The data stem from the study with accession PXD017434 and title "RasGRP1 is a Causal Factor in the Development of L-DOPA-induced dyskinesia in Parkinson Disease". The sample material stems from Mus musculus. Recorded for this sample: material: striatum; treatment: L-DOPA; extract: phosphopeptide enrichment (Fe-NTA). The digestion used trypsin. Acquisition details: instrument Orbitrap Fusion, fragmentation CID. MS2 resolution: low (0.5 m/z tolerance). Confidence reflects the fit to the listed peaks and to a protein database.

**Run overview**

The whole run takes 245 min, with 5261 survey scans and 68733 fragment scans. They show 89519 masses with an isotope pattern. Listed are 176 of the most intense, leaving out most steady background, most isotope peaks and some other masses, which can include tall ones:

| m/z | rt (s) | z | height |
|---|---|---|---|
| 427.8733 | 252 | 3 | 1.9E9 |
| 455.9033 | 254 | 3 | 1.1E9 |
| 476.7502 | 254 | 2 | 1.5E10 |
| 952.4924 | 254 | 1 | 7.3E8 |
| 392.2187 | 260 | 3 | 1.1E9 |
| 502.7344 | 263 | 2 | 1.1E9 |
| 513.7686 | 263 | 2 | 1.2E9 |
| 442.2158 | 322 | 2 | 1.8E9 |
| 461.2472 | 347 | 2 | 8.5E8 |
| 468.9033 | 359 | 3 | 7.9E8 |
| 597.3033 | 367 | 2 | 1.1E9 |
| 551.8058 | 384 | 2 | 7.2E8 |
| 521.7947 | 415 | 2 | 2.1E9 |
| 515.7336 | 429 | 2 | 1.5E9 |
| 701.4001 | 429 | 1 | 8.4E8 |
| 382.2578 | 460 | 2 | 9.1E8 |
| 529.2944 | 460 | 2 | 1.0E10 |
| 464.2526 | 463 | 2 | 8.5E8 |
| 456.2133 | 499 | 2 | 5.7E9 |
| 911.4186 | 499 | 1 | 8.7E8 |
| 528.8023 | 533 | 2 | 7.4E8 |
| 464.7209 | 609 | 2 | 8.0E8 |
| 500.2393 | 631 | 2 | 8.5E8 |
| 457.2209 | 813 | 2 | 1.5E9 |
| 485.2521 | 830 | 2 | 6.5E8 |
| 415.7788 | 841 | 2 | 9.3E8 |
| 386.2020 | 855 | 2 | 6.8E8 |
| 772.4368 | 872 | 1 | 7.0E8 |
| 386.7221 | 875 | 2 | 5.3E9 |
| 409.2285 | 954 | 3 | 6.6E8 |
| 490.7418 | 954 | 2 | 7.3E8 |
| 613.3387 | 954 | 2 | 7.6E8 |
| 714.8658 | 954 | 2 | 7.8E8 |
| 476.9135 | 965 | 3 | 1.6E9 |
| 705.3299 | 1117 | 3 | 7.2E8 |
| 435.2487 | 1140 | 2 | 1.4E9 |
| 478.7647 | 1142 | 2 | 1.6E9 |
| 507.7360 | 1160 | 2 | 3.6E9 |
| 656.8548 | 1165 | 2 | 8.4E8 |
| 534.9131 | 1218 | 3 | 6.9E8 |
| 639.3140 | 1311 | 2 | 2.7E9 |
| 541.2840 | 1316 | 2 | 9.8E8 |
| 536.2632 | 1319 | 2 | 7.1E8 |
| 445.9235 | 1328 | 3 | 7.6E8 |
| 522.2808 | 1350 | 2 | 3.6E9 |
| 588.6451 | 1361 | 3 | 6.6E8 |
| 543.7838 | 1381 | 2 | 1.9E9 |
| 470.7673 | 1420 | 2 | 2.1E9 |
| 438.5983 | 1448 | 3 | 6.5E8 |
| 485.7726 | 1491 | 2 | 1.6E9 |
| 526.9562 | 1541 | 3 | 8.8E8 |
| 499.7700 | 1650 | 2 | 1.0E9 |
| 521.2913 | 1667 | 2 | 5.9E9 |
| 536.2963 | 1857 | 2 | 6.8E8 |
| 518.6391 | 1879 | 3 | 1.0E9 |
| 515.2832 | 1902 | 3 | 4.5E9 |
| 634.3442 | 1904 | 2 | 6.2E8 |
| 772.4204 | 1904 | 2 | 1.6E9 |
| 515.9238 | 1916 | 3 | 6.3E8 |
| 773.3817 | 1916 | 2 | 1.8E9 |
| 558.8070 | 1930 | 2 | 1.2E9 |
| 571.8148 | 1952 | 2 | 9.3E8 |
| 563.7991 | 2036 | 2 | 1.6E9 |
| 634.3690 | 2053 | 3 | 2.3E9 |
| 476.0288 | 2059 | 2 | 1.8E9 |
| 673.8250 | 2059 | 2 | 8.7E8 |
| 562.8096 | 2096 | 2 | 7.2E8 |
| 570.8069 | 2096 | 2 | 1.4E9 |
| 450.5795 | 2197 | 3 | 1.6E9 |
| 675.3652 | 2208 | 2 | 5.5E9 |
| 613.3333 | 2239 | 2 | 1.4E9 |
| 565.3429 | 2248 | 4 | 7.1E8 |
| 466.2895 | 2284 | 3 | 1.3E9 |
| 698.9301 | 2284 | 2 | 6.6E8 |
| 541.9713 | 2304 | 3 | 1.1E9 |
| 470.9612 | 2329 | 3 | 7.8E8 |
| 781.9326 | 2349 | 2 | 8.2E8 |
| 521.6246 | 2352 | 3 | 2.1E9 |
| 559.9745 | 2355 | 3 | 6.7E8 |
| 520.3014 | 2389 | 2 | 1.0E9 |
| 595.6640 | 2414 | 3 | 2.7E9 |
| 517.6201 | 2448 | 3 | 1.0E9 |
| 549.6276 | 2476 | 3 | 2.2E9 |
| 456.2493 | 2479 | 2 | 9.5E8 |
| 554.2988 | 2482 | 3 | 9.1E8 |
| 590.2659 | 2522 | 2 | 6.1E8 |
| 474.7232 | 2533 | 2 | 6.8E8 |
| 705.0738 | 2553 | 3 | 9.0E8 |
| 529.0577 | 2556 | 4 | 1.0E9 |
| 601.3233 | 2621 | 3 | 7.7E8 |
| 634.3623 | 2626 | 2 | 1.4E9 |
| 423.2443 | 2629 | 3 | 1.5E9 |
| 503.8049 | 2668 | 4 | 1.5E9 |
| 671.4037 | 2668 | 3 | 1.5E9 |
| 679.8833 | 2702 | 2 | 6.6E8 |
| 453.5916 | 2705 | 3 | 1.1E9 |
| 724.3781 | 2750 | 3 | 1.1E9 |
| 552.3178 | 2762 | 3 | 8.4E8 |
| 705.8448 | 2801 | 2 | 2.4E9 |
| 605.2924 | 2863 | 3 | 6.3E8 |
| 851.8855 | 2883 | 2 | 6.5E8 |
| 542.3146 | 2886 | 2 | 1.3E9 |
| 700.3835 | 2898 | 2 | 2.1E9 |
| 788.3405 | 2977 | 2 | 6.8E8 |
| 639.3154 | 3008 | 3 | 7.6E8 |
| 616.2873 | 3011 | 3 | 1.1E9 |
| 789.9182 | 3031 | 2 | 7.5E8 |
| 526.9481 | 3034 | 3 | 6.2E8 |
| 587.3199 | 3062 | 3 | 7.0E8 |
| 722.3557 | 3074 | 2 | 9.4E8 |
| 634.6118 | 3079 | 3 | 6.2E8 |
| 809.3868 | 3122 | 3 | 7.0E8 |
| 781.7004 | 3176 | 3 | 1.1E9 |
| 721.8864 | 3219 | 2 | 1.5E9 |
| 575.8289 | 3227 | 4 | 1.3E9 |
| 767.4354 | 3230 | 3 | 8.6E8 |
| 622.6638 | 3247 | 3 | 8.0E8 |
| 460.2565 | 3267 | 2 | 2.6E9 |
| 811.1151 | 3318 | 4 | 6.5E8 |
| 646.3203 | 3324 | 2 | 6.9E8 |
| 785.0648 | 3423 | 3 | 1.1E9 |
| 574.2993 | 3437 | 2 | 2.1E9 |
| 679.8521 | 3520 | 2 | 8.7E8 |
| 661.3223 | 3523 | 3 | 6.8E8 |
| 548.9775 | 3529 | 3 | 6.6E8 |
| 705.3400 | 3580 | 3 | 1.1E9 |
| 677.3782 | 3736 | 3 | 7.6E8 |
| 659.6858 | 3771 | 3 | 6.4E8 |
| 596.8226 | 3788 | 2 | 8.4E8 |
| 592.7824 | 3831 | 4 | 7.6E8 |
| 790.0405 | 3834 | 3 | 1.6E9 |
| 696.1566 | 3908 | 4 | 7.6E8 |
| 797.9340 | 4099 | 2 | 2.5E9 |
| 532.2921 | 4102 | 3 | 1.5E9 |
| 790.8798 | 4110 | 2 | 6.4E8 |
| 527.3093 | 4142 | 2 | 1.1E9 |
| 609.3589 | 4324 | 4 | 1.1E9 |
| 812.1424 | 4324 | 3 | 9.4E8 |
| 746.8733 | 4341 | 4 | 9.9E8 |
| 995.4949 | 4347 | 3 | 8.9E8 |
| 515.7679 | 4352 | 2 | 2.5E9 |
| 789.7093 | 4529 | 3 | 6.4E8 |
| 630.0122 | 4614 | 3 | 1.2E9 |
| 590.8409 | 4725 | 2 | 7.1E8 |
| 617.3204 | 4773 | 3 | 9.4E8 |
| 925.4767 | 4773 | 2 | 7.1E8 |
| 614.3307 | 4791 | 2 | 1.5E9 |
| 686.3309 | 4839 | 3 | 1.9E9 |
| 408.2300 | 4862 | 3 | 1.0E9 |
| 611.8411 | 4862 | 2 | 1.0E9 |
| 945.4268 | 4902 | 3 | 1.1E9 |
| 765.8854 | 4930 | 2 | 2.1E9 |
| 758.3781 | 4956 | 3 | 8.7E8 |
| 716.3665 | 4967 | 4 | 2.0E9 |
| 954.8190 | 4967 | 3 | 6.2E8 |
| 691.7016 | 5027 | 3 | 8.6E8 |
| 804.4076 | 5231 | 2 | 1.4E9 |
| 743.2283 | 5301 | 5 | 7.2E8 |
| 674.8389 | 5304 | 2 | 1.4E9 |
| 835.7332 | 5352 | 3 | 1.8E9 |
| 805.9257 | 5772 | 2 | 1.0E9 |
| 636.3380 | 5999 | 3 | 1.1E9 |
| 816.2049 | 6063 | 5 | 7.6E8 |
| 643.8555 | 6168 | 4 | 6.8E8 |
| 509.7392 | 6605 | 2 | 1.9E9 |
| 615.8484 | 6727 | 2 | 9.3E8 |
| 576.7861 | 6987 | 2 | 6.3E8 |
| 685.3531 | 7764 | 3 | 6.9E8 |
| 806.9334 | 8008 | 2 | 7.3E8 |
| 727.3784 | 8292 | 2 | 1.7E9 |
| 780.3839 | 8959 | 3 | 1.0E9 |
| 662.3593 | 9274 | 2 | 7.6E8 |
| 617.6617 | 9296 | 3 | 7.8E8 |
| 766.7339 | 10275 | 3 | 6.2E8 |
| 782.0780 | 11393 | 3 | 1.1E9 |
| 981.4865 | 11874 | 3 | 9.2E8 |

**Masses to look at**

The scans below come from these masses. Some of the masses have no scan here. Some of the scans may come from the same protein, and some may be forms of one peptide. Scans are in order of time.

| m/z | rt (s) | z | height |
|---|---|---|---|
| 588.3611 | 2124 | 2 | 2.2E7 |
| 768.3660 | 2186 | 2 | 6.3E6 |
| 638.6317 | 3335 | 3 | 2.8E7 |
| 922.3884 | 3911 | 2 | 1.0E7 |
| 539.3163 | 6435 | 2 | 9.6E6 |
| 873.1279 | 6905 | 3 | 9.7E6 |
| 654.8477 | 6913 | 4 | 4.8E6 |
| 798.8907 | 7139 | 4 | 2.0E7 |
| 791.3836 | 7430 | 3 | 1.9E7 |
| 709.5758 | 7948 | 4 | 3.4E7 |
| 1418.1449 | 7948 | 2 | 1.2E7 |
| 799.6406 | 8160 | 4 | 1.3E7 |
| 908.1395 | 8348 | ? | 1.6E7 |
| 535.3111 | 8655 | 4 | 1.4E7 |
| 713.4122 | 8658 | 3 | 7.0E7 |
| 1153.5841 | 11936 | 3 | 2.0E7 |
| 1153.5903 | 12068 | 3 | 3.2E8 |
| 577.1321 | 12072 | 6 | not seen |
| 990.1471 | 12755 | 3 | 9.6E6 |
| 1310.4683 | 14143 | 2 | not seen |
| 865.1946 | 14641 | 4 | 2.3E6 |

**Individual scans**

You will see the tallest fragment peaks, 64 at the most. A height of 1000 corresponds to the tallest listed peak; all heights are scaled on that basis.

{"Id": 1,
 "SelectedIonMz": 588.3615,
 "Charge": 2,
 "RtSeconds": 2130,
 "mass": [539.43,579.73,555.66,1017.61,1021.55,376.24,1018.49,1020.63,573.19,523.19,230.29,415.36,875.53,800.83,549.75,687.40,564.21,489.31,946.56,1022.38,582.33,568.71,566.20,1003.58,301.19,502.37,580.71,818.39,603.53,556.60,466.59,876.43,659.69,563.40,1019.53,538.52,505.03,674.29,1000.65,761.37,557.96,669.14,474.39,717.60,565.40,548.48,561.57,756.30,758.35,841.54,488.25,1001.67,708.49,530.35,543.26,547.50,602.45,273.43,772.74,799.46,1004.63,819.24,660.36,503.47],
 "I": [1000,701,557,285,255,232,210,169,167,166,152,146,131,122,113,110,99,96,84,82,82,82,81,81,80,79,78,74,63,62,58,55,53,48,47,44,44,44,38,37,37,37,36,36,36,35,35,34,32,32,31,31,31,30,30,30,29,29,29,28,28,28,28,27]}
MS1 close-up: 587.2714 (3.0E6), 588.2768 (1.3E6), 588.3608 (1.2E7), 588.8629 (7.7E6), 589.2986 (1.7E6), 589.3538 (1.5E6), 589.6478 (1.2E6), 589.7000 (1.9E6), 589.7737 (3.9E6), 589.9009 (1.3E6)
ID: no peptide assigned

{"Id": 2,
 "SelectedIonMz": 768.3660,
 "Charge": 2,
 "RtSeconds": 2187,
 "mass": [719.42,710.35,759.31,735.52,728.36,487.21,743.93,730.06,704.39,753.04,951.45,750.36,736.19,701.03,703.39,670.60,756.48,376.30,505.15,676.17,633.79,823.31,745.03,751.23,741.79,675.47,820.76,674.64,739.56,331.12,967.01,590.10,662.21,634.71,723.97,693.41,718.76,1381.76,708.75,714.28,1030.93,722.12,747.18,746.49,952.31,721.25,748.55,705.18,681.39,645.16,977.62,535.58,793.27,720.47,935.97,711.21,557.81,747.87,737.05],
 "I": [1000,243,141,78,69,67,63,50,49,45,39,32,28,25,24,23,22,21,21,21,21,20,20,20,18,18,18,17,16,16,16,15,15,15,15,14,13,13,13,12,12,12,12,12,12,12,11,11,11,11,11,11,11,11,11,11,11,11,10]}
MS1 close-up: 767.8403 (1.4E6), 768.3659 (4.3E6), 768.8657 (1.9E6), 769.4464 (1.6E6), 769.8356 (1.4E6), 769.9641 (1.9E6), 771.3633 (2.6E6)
ID: [+229.1629]-TSS[+79.9663]SETEEK[+229.1629] 55%; [+229.1629]-TS[+79.9663]SSETEEK[+229.1629] 35%
Too few site-determining ions to place the modification firmly.
Ions assigned (top candidate): 376.30: y1+; 505.15: y2+; 735.52: y4+; 951.45: y6+; 703.39: b5-H3PO4+; 719.42: prec-H3PO4++; 759.31: prec-H2O++; 952.31: y6+ iso1

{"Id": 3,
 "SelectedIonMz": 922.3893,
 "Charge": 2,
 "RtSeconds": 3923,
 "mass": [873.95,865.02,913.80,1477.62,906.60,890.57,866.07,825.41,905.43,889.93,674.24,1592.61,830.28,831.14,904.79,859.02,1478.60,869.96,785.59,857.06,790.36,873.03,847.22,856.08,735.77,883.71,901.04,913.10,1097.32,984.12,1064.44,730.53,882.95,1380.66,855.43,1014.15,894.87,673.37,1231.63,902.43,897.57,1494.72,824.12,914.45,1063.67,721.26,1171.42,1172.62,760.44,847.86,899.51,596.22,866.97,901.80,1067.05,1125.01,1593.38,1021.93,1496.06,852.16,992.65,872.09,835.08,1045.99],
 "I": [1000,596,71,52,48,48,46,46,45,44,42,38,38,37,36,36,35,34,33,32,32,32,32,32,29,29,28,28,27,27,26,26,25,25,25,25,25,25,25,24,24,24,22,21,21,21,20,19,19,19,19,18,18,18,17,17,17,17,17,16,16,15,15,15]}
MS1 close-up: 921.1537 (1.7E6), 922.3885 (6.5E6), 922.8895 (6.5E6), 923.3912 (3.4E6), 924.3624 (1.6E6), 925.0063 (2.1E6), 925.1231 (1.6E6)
ID: [+229.1629]-NVTESSS[+79.9663]FSGGDNPH 35%; [+229.1629]-NVTESSSFS[+79.9663]GGDNPH 5%
Too few site-determining ions to place the modification firmly.
Ions assigned (top candidate): 596.22: y6+; 673.37: b4+; 1477.62: b12+; 1063.67: b8-H3PO4+; 1478.60: b12+ iso1

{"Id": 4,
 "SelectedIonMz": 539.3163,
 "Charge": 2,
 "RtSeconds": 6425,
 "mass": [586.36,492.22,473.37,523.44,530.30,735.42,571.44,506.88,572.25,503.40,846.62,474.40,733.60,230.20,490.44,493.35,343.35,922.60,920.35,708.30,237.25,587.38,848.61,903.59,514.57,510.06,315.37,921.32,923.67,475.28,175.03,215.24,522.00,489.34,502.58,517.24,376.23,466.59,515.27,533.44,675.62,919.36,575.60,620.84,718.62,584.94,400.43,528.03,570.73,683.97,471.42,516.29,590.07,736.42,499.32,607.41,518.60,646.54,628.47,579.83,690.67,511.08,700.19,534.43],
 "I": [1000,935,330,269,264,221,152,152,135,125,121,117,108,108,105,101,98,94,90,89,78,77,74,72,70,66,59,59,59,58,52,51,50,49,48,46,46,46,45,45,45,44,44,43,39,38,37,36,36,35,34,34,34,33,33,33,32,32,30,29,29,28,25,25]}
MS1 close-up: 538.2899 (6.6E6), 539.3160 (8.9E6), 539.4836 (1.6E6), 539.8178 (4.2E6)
ID: [+229.1629]-IGADFLGR 90%
Ions assigned: 492.22: y4+; 607.41: y5+; 735.42: y7+; 343.35: b1+; 400.43: b2+; 471.42: b3+; 586.36: b4+; 733.60: b5+; 846.62: b6+; 903.59: b7+; 215.24: y2-NH3+; 315.37: a1+; 530.30: prec-H2O++; 493.35: y4+ iso1; 587.38: b4+ iso1; 736.42: y7+ iso1

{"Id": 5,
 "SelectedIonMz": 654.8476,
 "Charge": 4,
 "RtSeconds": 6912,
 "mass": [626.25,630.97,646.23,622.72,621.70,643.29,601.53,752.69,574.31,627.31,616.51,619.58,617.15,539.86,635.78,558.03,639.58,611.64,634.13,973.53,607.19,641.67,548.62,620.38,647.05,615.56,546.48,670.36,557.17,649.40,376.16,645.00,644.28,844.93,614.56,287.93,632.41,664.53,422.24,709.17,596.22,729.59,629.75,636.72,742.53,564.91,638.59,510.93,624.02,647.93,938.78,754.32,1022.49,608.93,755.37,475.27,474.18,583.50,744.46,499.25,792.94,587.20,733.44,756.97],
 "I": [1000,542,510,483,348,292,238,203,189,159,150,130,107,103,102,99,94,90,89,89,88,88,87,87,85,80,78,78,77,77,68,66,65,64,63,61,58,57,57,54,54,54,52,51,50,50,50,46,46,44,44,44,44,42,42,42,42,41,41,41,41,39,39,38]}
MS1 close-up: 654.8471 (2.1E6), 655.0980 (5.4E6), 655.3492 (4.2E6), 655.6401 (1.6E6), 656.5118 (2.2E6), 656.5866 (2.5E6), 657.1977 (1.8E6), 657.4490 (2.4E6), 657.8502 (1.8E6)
ID: [+229.1629]-ALEQSHSLPLPTPSSTS[+79.9663]PTK[+229.1629] 75%
Ions assigned: 376.16: y1+; 574.31: y3+; 548.62: b8++; 744.46: y5-H3PO4+

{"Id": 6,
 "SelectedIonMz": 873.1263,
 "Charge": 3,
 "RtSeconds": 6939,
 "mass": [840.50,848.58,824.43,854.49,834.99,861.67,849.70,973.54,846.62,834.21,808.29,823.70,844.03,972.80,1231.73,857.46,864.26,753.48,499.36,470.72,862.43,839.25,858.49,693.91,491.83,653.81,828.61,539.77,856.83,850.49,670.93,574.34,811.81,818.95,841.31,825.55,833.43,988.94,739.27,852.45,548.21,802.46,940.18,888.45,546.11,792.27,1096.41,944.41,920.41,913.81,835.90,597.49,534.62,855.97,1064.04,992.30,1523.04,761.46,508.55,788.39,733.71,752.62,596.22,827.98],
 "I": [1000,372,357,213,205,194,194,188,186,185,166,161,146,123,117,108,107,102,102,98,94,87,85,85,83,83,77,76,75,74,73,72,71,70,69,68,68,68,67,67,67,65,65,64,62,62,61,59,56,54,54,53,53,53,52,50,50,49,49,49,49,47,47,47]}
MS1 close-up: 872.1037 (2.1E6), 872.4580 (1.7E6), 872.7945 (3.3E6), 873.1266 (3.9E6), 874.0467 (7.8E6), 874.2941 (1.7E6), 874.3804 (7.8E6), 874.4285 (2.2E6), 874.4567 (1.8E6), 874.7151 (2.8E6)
ID: unknown

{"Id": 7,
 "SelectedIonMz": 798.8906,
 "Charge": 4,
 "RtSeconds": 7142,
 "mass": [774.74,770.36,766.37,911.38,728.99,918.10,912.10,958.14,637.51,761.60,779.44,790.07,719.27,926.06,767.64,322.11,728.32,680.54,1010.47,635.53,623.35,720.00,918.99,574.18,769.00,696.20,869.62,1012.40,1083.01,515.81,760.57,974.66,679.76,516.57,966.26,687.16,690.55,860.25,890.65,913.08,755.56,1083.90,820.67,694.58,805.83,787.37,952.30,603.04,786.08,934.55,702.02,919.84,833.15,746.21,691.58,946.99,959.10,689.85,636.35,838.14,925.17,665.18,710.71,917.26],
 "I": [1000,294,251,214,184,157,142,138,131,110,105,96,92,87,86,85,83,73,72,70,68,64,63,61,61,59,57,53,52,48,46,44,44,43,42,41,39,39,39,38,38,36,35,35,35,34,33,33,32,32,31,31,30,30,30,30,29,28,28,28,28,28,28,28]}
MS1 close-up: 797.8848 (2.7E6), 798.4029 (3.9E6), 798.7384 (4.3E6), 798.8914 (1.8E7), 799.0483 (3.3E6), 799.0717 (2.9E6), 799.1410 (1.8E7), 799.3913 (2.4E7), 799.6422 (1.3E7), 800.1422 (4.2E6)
ID: [+229.1629]-K[+229.1629]NVTESSS[+79.9663]FSGGDNPHVLYSPEFR 40%; [+229.1629]-K[+229.1629]NVTESSSFS[+79.9663]GGDNPHVLYSPEFR 25%; [+229.1629]-K[+229.1629]NVTESS[+79.9663]SFSGGDNPHVLYSPEFR 20%; [+229.1629]-K[+229.1629]NVTES[+79.9663]SSFSGGDNPHVLYSPEFR 10%
Too few site-determining ions to place the modification firmly.
Ions assigned (top candidate): 322.11: y2+; 1010.47: y8+; 918.10: b13++; 761.60: b17+++; 958.14: b22+++; 637.51: b8-H3PO4++; 926.06: b14-H3PO4++; 728.32: y12-H2O++ or b16+++; 911.38: y7+ or y16++; 774.74: prec-H3PO4++++

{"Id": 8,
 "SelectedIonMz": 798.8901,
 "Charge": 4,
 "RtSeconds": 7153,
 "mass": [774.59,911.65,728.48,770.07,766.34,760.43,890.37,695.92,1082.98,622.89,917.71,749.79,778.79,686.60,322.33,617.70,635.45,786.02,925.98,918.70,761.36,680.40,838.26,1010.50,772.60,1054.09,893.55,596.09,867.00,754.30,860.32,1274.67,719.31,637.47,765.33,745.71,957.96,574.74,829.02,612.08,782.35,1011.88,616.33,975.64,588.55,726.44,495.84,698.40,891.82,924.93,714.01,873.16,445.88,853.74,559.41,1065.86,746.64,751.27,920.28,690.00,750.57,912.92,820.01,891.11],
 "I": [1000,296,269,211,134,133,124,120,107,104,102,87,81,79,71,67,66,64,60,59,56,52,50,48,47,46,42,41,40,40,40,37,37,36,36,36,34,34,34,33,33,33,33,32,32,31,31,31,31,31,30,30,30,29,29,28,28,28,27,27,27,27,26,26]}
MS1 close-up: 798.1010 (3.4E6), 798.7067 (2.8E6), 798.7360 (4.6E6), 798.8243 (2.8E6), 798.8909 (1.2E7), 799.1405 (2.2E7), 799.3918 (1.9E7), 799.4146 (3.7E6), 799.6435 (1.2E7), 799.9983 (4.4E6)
ID: [+229.1629]-K[+229.1629]NVTESSS[+79.9663]FSGGDNPHVLYSPEFR 40%; [+229.1629]-K[+229.1629]NVTESS[+79.9663]SFSGGDNPHVLYSPEFR 30%; [+229.1629]-K[+229.1629]NVTESSSFS[+79.9663]GGDNPHVLYSPEFR 15%; [+229.1629]-K[+229.1629]NVTES[+79.9663]SSFSGGDNPHVLYSPEFR 10%
Too few site-determining ions to place the modification firmly.
Ions assigned (top candidate): 322.33: y2+; 635.45: y5+; 1010.50: y8+; 622.89: y10++; 766.34: y13++; 893.55: y7-H2O+; 637.47: b8-H3PO4++; 1082.98: b16-H2O++; 695.92: b16-H3PO4+++; 772.60: a3+; 728.48: y12-H2O++ or b16+++; 911.65: y7+ or y16++; 774.59: prec-H3PO4++++

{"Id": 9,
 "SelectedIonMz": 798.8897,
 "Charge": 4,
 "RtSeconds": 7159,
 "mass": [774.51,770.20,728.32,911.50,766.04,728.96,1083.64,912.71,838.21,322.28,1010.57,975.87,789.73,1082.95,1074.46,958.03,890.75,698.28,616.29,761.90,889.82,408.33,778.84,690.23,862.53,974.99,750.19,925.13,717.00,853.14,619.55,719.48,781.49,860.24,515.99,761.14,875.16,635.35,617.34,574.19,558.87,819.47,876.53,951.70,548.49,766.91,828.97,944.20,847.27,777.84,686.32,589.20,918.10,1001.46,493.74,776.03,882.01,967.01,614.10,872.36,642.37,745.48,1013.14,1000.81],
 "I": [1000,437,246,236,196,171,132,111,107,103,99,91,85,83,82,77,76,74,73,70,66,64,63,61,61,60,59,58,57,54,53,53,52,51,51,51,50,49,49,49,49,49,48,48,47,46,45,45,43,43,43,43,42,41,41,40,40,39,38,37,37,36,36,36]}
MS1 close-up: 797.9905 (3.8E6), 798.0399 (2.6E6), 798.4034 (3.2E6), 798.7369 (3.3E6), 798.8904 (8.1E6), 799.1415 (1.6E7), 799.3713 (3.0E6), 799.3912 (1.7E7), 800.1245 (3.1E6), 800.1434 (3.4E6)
ID: [+229.1629]-K[+229.1629]NVTESSS[+79.9663]FSGGDNPHVLYSPEFR 30%; [+229.1629]-K[+229.1629]NVTESS[+79.9663]SFSGGDNPHVLYSPEFR 25%; [+229.1629]-K[+229.1629]NVTESSSFS[+79.9663]GGDNPHVLYSPEFR 20%; [+229.1629]-K[+229.1629]NVTES[+79.9663]SSFSGGDNPHVLYSPEFR 20%
Too few site-determining ions to place the modification firmly.
Ions assigned (top candidate): 322.28: y2+; 635.35: y5+; 911.50: y7+; 1010.57: y8+; 766.04: y13++; 838.21: y15++; 918.10: b13++; 1082.95: b16-H2O++; 728.32: y12-H2O++ or b16+++; 774.51: prec-H3PO4++++

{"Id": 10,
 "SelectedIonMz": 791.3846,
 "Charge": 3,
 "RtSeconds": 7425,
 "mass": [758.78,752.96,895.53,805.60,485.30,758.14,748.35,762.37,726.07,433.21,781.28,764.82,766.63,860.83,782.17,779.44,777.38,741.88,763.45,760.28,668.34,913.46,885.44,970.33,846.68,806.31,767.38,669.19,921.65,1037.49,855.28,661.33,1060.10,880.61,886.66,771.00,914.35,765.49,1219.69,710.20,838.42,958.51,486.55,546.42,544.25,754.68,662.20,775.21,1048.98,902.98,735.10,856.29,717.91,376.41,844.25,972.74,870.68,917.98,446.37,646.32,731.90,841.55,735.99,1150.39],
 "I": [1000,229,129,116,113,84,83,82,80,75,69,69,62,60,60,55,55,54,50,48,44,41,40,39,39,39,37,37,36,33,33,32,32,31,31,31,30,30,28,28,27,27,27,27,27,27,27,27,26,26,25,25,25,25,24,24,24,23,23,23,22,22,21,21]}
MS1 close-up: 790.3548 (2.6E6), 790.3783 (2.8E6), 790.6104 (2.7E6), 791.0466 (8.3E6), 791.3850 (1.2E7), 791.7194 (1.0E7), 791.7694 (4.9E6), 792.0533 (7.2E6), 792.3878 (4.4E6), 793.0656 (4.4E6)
ID: [+229.1629]-GES[+79.9663]PELDLSYSHSDLGK[+229.1629] 99%
Ions assigned: 433.21: y2+; 546.42: y3+; 661.33: y4+; 748.35: y5+; 885.44: y6+; 668.34: y10++; 895.53: y14++; 1037.49: b7+; 1150.39: b8+; 485.30: b3-H3PO4+; 921.65: b15-H3PO4++; 758.78: prec-H3PO4+++

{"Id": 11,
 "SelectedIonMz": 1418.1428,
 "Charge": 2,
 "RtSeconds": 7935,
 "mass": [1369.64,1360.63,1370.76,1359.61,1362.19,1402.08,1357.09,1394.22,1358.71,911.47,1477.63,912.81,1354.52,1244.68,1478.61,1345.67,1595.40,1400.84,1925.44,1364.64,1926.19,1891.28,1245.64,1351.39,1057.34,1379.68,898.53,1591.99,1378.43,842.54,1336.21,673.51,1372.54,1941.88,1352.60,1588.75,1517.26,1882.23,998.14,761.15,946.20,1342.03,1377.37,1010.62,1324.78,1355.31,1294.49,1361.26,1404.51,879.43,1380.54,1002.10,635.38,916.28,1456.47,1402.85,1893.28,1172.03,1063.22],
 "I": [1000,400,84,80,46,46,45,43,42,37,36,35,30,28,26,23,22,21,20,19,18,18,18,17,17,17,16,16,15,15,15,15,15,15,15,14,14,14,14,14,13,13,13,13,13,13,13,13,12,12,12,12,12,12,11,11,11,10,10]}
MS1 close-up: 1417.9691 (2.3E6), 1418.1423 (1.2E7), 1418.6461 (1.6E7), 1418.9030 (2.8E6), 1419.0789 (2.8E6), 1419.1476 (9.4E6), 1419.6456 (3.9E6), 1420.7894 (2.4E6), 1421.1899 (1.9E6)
ID: [+229.1629]-NVTES[+79.9663]SSFSGGDNPHVLYSPEFR 25%; [+229.1629]-NVTESSS[+79.9663]FSGGDNPHVLYSPEFR 25%; [+229.1629]-NVTESS[+79.9663]SFSGGDNPHVLYSPEFR 20%; [+229.1629]-NVTESSSFS[+79.9663]GGDNPHVLYSPEFR 15%
Too few site-determining ions to place the modification firmly.
Ions assigned (top candidate): 635.38: y5+; 911.47: y7+; 1244.68: y10+; 1358.71: y11+; 1477.63: b12+; 1345.67: b11-NH3+; 1379.68: b12-H3PO4+; 1369.64: prec-H3PO4++; 1245.64: y10+ iso1; 1380.54: b12-H3PO4+ iso1; 1478.61: b12+ iso1

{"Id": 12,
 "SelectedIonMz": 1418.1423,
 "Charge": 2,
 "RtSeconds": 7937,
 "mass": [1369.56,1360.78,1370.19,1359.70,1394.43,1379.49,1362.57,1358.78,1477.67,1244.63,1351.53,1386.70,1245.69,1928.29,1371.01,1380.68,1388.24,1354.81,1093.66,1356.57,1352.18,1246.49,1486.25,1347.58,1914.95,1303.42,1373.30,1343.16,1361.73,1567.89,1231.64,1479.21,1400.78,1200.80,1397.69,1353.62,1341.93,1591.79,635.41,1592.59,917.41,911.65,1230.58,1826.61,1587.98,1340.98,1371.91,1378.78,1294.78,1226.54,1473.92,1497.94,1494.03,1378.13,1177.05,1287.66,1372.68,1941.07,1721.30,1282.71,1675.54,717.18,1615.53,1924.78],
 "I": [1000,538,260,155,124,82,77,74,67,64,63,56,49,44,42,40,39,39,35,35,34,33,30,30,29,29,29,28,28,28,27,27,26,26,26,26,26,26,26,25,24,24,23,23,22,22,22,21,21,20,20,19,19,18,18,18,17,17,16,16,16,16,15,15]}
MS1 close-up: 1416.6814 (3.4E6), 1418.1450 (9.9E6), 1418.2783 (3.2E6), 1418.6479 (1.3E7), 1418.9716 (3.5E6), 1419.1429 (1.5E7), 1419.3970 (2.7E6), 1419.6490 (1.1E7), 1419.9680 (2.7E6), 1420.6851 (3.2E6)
ID: [+229.1629]-NVTES[+79.9663]SSFSGGDNPHVLYSPEFR 20%; [+229.1629]-NVTESS[+79.9663]SFSGGDNPHVLYSPEFR 20%; [+229.1629]-NVTESSS[+79.9663]FSGGDNPHVLYSPEFR 15%; [+229.1629]-NVTESSSFS[+79.9663]GGDNPHVLYSPEFR 15%
Too few site-determining ions to place the modification firmly.
Ions assigned (top candidate): 635.41: y5+; 1244.63: y10+; 1358.78: y11+; 1473.92: y12+; 1362.57: b11+; 1477.67: b12+; 1591.79: b13+; 1924.78: b16+; 1230.58: b9-H2O+; 1231.64: b9-NH3+; 1287.66: b10-H2O+; 1379.49: b12-H3PO4+; 1369.56: prec-H3PO4++; 1245.69: y10+ iso1; 1380.68: b12-H3PO4+ iso1; 1592.59: b13+ iso1

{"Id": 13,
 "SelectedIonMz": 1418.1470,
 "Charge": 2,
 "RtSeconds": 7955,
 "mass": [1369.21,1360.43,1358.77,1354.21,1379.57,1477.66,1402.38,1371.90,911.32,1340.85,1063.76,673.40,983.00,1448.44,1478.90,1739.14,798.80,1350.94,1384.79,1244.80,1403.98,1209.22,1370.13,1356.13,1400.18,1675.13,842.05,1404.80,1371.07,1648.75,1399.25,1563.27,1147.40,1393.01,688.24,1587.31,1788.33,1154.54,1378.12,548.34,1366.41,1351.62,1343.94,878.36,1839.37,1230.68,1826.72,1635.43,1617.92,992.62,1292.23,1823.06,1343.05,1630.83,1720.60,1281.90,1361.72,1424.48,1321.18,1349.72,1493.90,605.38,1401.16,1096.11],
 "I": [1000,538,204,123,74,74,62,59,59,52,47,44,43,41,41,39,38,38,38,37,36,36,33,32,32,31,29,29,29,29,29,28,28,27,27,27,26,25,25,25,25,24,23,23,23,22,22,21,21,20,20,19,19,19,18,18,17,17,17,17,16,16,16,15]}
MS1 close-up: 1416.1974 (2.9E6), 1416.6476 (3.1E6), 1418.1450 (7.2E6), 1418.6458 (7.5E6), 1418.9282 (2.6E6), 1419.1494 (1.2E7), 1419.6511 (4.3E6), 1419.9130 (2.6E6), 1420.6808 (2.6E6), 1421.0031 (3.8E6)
ID: [+229.1629]-NVTESS[+79.9663]SFSGGDNPHVLYSPEFR 30%; [+229.1629]-NVTES[+79.9663]SSFSGGDNPHVLYSPEFR 25%; [+229.1629]-NVTESSS[+79.9663]FSGGDNPHVLYSPEFR 20%; [+229.1629]-NVTESSSFS[+79.9663]GGDNPHVLYSPEFR 10%
Too few site-determining ions to place the modification firmly.
Ions assigned (top candidate): 548.34: y4+; 1244.80: y10+; 1358.77: y11+; 673.40: b4+; 1477.66: b12+; 992.62: y8-H2O+; 1340.85: y11-H2O+; 1063.76: b8-H3PO4+; 1230.68: b9-H2O+; 1379.57: b12-H3PO4+; 1493.90: b13-H3PO4+; 1826.72: b16-H3PO4+; 1369.21: prec-H3PO4++

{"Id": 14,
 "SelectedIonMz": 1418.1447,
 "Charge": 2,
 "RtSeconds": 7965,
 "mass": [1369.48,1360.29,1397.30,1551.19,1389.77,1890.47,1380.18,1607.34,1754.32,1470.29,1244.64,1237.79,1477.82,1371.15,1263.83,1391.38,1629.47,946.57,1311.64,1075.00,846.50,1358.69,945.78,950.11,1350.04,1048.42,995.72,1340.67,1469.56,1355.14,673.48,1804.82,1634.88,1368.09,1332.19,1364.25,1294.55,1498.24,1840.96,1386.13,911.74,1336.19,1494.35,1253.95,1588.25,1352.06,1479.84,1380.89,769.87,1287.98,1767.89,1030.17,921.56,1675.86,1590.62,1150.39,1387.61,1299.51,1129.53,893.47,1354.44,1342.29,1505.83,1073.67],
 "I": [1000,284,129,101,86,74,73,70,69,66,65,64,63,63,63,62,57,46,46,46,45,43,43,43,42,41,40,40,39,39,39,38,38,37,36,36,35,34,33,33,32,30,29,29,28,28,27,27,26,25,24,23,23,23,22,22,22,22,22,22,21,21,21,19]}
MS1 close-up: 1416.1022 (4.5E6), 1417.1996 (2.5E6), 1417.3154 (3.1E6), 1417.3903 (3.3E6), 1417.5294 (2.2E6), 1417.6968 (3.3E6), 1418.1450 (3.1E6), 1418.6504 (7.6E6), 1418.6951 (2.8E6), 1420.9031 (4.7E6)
ID: [+229.1629]-NVTESS[+79.9663]SFSGGDNPHVLYSPEFR 25%; [+229.1629]-NVTES[+79.9663]SSFSGGDNPHVLYSPEFR 25%; [+229.1629]-NVTESSS[+79.9663]FSGGDNPHVLYSPEFR 25%; [+229.1629]-NVTESSSFS[+79.9663]GGDNPHVLYSPEFR 10%
Too few site-determining ions to place the modification firmly.
Ions assigned (top candidate): 1244.64: y10+; 1358.69: y11+; 673.48: b4+; 893.47: y7-H2O+; 1129.53: y9-H2O+; 1340.67: y11-H2O+; 1804.82: y16-NH3+; 1150.39: b9-H3PO4+; 1590.62: b14-H3PO4+; 1369.48: prec-H3PO4++

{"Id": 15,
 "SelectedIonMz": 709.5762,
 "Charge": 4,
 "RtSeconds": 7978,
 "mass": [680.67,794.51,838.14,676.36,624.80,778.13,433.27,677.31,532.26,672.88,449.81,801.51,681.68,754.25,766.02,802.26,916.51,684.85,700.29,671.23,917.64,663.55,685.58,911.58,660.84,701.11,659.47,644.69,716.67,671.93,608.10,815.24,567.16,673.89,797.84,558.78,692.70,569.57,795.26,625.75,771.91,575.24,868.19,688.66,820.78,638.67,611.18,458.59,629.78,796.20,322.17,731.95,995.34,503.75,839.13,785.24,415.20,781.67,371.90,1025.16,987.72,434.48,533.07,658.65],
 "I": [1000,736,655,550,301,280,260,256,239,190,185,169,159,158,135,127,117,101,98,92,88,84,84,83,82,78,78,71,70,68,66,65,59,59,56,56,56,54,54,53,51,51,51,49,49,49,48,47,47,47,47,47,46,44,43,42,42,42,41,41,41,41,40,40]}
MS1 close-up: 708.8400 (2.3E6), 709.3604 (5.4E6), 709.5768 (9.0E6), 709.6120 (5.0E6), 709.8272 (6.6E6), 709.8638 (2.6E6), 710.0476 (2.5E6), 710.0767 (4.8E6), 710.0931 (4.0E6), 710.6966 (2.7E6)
ID: [+229.1629]-NVTES[+79.9663]SSFSGGDNPHVLYSPEFR 40%; [+229.1629]-NVTESS[+79.9663]SFSGGDNPHVLYSPEFR 30%; [+229.1629]-NVT[+79.9663]ESSSFSGGDNPHVLYSPEFR 15%; [+229.1629]-NVTESSS[+79.9663]FSGGDNPHVLYSPEFR 5%
Too few site-determining ions to place the modification firmly.
Ions assigned (top candidate): 322.17: y2+; 766.02: y13++; 794.51: y14++; 838.14: y15++; 624.80: b9++; 433.27: y3-H2O+; 916.51: b7-H3PO4+; 672.88: b11-H2O++; 911.58: y7+ or y16++; 685.58: prec-H3PO4++++; 917.64: b7-H3PO4+ iso1

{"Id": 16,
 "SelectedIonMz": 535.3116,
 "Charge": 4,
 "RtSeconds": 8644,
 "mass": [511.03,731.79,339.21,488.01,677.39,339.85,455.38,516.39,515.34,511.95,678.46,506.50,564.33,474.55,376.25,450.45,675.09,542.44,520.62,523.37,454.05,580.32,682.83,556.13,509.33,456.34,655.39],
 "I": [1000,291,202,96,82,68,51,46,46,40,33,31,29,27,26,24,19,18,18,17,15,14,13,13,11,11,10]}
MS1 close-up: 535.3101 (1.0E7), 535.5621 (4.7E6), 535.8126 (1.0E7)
ID: [+229.1629]-ATLPS[+79.9663]PDK[+229.1629]LPGFK[+229.1629] 98%
Ions assigned: 376.25: y1+; 677.39: y4+; 339.21: y4++; 515.34: b3+; 731.79: b9++; 511.03: prec-H3PO4++++; 678.46: y4+ iso1

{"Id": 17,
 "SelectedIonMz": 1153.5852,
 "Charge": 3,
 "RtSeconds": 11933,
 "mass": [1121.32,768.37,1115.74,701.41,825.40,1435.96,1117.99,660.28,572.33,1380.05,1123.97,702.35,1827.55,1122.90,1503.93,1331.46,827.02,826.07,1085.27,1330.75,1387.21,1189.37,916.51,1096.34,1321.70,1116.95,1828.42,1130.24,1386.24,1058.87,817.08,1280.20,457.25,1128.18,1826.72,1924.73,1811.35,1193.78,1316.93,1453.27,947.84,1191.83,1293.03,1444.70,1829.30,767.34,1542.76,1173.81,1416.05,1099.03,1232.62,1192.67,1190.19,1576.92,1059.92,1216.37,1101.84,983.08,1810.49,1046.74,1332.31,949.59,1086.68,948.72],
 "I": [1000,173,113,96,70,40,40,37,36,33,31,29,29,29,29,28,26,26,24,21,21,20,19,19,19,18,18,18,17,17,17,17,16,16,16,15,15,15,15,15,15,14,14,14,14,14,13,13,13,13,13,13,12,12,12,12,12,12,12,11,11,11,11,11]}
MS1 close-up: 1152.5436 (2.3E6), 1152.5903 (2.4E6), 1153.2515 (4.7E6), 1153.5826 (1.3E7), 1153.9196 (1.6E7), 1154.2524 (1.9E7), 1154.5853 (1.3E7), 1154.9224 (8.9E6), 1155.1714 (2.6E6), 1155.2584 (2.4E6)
ID: [+229.1629]-NIDQS[+79.9663]EFEGFSFVN[+0.9840]SEFLK[+229.1629]PEVK[+229.1629] 55%; [+229.1629]-NIDQSEFEGFS[+79.9663]FVNSEFLK[+229.1629]PEVK[+229.1629] via the M+1 peak 10%
Ions assigned (top candidate): 701.41: y4+; 660.28: y7++; 768.37: y9++; 825.40: y10++; 572.33: b3+; 1085.27: y15-H2O++; 1331.46: y19-H3PO4++; 1330.75: b19-H3PO4++; 1115.74: a7+; 1121.32: prec-H3PO4+++; 702.35: y4+ iso1

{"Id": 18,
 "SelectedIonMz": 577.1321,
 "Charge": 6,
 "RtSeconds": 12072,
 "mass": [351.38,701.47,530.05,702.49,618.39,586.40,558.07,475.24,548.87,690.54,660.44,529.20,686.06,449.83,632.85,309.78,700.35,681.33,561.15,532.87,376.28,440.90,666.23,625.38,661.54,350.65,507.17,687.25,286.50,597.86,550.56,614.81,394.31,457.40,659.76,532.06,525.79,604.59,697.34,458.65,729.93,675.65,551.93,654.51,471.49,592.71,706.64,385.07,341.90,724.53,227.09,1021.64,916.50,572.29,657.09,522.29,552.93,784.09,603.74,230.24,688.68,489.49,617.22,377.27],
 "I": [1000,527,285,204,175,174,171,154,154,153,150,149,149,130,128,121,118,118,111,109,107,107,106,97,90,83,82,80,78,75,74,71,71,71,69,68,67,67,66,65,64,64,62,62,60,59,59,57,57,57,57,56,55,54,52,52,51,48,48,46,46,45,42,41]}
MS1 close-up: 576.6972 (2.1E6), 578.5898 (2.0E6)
ID: [+229.1629]-NIDQSEFEGFSFVNS[+79.9663]EFLK[+229.1629]PEVK[+229.1629] 55%; [+229.1629]-NIDQSEFEGFS[+79.9663]FVNSEFLK[+229.1629]PEVK[+229.1629] 40%
Too few site-determining ions to place the modification firmly.
Ions assigned (top candidate): 376.28: y1+; 475.24: y2+; 701.47: y4+; 351.38: y4++; 530.05: y5++; 572.29: b3+; 700.35: b4+; 916.50: b6+; 1021.64: b16-H3PO4++; 586.40: y3-H2O+ or y6++; 561.15: prec-H3PO4^6; 702.49: y4+ iso1

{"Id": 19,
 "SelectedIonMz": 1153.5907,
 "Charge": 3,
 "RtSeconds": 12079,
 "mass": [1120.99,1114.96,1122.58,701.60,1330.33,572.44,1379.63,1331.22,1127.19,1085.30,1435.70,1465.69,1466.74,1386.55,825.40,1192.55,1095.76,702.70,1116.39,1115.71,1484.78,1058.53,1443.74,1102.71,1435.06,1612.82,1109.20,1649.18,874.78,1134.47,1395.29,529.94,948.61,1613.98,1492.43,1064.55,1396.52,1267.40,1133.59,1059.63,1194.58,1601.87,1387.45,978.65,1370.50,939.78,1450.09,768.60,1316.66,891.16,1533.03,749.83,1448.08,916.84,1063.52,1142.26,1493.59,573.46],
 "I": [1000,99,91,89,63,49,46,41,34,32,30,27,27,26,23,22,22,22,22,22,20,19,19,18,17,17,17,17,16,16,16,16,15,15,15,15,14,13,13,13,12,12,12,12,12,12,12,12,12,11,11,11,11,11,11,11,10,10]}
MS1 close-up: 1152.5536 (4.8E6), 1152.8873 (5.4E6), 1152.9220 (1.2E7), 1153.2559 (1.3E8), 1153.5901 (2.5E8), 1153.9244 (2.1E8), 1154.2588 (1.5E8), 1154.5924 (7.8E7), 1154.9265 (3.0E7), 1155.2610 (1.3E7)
ID: [+229.1629]-NIDQSEFEGFS[+79.9663]FVNSEFLK[+229.1629]PEVK[+229.1629] via the M+1 peak 70%; [+229.1629]-NIDQSEFEGFSFVNS[+79.9663]EFLK[+229.1629]PEVK[+229.1629] via the M+1 peak 15%
Too few site-determining ions to place the modification firmly.
Ions assigned (top candidate): 701.60: y4+; 825.40: y10++; 572.44: b3+; 1192.55: b8+; 1465.69: b11-H3PO4+; 1612.82: b12-H3PO4+; 1330.33: b19-H3PO4++; 1120.99: prec-H3PO4+++; 573.46: b3+ iso1; 702.70: y4+ iso1; 1466.74: b11-H3PO4+ iso1; 1613.98: b12-H3PO4+ iso1

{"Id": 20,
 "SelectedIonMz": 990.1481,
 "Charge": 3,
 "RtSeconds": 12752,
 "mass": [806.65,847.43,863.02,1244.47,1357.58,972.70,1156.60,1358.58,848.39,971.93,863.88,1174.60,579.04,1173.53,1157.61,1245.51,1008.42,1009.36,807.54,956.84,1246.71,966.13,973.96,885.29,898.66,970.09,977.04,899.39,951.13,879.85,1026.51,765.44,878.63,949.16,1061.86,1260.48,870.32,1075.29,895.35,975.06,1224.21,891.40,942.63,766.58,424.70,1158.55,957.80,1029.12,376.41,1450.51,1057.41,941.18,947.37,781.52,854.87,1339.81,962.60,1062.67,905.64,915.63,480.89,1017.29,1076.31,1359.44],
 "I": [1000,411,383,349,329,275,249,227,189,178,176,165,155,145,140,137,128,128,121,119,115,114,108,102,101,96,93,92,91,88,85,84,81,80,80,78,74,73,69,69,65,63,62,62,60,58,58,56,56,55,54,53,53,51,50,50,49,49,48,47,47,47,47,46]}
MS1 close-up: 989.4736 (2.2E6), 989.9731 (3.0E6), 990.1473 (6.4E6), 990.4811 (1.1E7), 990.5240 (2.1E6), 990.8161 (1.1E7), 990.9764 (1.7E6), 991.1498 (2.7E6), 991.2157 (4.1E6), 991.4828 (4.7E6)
ID: [+229.1629]-MFY[+79.9663]PC[+57.0215]FSIYVMGM[+15.9949]VLEWIK[+229.1629] 20%; [+229.1629]-MFY[+79.9663]PC[+57.0215]FSIYVM[+15.9949]GMVLEWIK[+229.1629] 10%; [+229.1629]-MFYPC[+57.0215]FS[+79.9663]IYVM[+15.9949]GMVLEWIK[+229.1629] 5%
Too few site-determining ions to place the modification firmly.
Ions assigned (top candidate): 376.41: y1+; 1008.42: b5+; 977.04: b13++; 1026.51: b14++; 898.66: y13-H2O++

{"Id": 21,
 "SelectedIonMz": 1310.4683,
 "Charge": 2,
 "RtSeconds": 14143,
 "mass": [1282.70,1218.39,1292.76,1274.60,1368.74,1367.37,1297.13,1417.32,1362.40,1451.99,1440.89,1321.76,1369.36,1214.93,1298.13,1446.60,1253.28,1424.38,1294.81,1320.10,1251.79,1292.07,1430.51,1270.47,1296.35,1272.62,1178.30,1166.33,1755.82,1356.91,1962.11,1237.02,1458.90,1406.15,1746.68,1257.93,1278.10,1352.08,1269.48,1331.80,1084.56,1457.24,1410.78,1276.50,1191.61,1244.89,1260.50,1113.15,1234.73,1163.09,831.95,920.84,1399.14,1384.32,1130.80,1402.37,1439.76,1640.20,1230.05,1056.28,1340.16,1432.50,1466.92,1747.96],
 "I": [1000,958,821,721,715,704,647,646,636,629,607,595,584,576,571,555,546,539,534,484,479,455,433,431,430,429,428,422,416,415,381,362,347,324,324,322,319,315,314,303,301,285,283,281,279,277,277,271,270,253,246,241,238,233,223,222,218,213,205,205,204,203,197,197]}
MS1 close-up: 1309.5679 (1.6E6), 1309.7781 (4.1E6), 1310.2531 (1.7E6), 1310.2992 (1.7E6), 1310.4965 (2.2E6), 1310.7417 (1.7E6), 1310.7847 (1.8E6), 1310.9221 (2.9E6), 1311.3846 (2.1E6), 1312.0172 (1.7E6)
ID: unidentified

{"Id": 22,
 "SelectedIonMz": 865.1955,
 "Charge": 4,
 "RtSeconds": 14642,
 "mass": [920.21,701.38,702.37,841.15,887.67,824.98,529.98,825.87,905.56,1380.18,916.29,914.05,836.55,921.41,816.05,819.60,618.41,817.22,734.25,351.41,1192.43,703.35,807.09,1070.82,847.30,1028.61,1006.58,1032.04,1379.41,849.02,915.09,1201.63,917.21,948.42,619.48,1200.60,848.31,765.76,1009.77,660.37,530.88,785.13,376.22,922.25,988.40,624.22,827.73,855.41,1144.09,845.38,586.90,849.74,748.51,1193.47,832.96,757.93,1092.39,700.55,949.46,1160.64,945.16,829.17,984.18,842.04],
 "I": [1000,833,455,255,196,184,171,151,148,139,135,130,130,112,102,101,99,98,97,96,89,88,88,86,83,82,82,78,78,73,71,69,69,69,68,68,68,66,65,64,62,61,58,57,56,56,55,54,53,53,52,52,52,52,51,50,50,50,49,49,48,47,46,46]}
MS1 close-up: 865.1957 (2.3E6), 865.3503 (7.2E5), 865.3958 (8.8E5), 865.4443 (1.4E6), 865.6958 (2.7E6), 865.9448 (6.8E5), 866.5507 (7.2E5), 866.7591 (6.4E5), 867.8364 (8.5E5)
ID: [+229.1629]-NIDQSEFEGFS[+79.9663]FVNSEFLK[+229.1629]PEVK[+229.1629] 80%; [+229.1629]-NIDQSEFEGFSFVNS[+79.9663]EFLK[+229.1629]PEVK[+229.1629] 5%
Too few site-determining ions to place the modification firmly.
Ions assigned (top candidate): 376.22: y1+; 701.38: y4+; 351.41: y4++; 529.98: y5++; 824.98: y10++; 1380.18: y19++; 920.21: y19+++; 916.29: b6+; 1192.43: b8+; 905.56: b13++; 1070.82: b16++; 1144.09: b17++; 1200.60: b18++; 807.09: b12-H3PO4++; 702.37: y4+ iso1; 917.21: b6+ iso1; 1193.47: b8+ iso1

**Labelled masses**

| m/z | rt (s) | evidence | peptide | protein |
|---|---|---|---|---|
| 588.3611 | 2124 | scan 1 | unassigned | - |
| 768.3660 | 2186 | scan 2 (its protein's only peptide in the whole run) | [+229.1629]-TSS[+79.9663]SETEEK[+229.1629] (site uncertain) | Cd2ap (rests on one peptide) |
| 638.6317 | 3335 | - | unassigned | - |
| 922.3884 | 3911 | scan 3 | [+229.1629]-NVTESSS[+79.9663]FSGGDNPH (only a guess) | Mag, if the peptide is right |
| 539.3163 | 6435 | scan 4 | [+229.1629]-IGADFLGR | Got1 |
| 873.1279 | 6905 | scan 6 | unassigned | - |
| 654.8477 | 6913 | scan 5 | [+229.1629]-ALEQSHSLPLPTPSSTS[+79.9663]PTK[+229.1629] (uncertain) | Mcf2l, if the peptide is right |
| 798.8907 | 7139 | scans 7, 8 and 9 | [+229.1629]-K[+229.1629]NVTESSS[+79.9663]FSGGDNPHVLYSPEFR (site uncertain) | Mag |
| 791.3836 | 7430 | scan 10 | [+229.1629]-GES[+79.9663]PELDLSYSHSDLGK[+229.1629] | Mag |
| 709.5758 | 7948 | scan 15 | [+229.1629]-NVTES[+79.9663]SSFSGGDNPHVLYSPEFR (site uncertain) | Mag |
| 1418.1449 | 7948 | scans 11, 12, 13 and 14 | [+229.1629]-NVTESS[+79.9663]SFSGGDNPHVLYSPEFR (site uncertain) | Mag |
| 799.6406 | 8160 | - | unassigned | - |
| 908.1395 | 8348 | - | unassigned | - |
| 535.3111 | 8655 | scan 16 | [+229.1629]-ATLPS[+79.9663]PDK[+229.1629]LPGFK[+229.1629] | Uba1 |
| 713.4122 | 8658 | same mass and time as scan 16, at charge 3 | [+229.1629]-ATLPS[+79.9663]PDK[+229.1629]LPGFK[+229.1629] | Uba1 |
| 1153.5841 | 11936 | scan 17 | [+229.1629]-NIDQS[+79.9663]EFEGFSFVN[+0.9840]SEFLK[+229.1629]PEVK[+229.1629] (uncertain) | Prkcb, if the peptide is right |
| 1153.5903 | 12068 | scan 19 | [+229.1629]-NIDQSEFEGFS[+79.9663]FVNSEFLK[+229.1629]PEVK[+229.1629] via the M+1 peak (site uncertain) | Prkcb |
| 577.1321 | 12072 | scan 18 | [+229.1629]-NIDQSEFEGFSFVNS[+79.9663]EFLK[+229.1629]PEVK[+229.1629] (site uncertain) | Prkcb |
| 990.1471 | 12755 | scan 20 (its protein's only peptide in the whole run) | [+229.1629]-MFY[+79.9663]PC[+57.0215]FSIYVMGM[+15.9949]VLEWIK[+229.1629] (only a guess) | Psat1, if the peptide is right (rests on one peptide) |
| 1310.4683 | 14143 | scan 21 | unassigned | - |
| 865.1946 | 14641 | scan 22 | [+229.1629]-NIDQSEFEGFS[+79.9663]FVNSEFLK[+229.1629]PEVK[+229.1629] (site uncertain) | Prkcb |

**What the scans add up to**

- Scans 7, 8, 9, 10, 11, 13, 14 and 15: 3 peptides of Myelin-associated glycoprotein (Mag, P20917). These scans cover residues 540-563 and 589-605 of its 627 residues. Scans 3 and 12 may belong here too.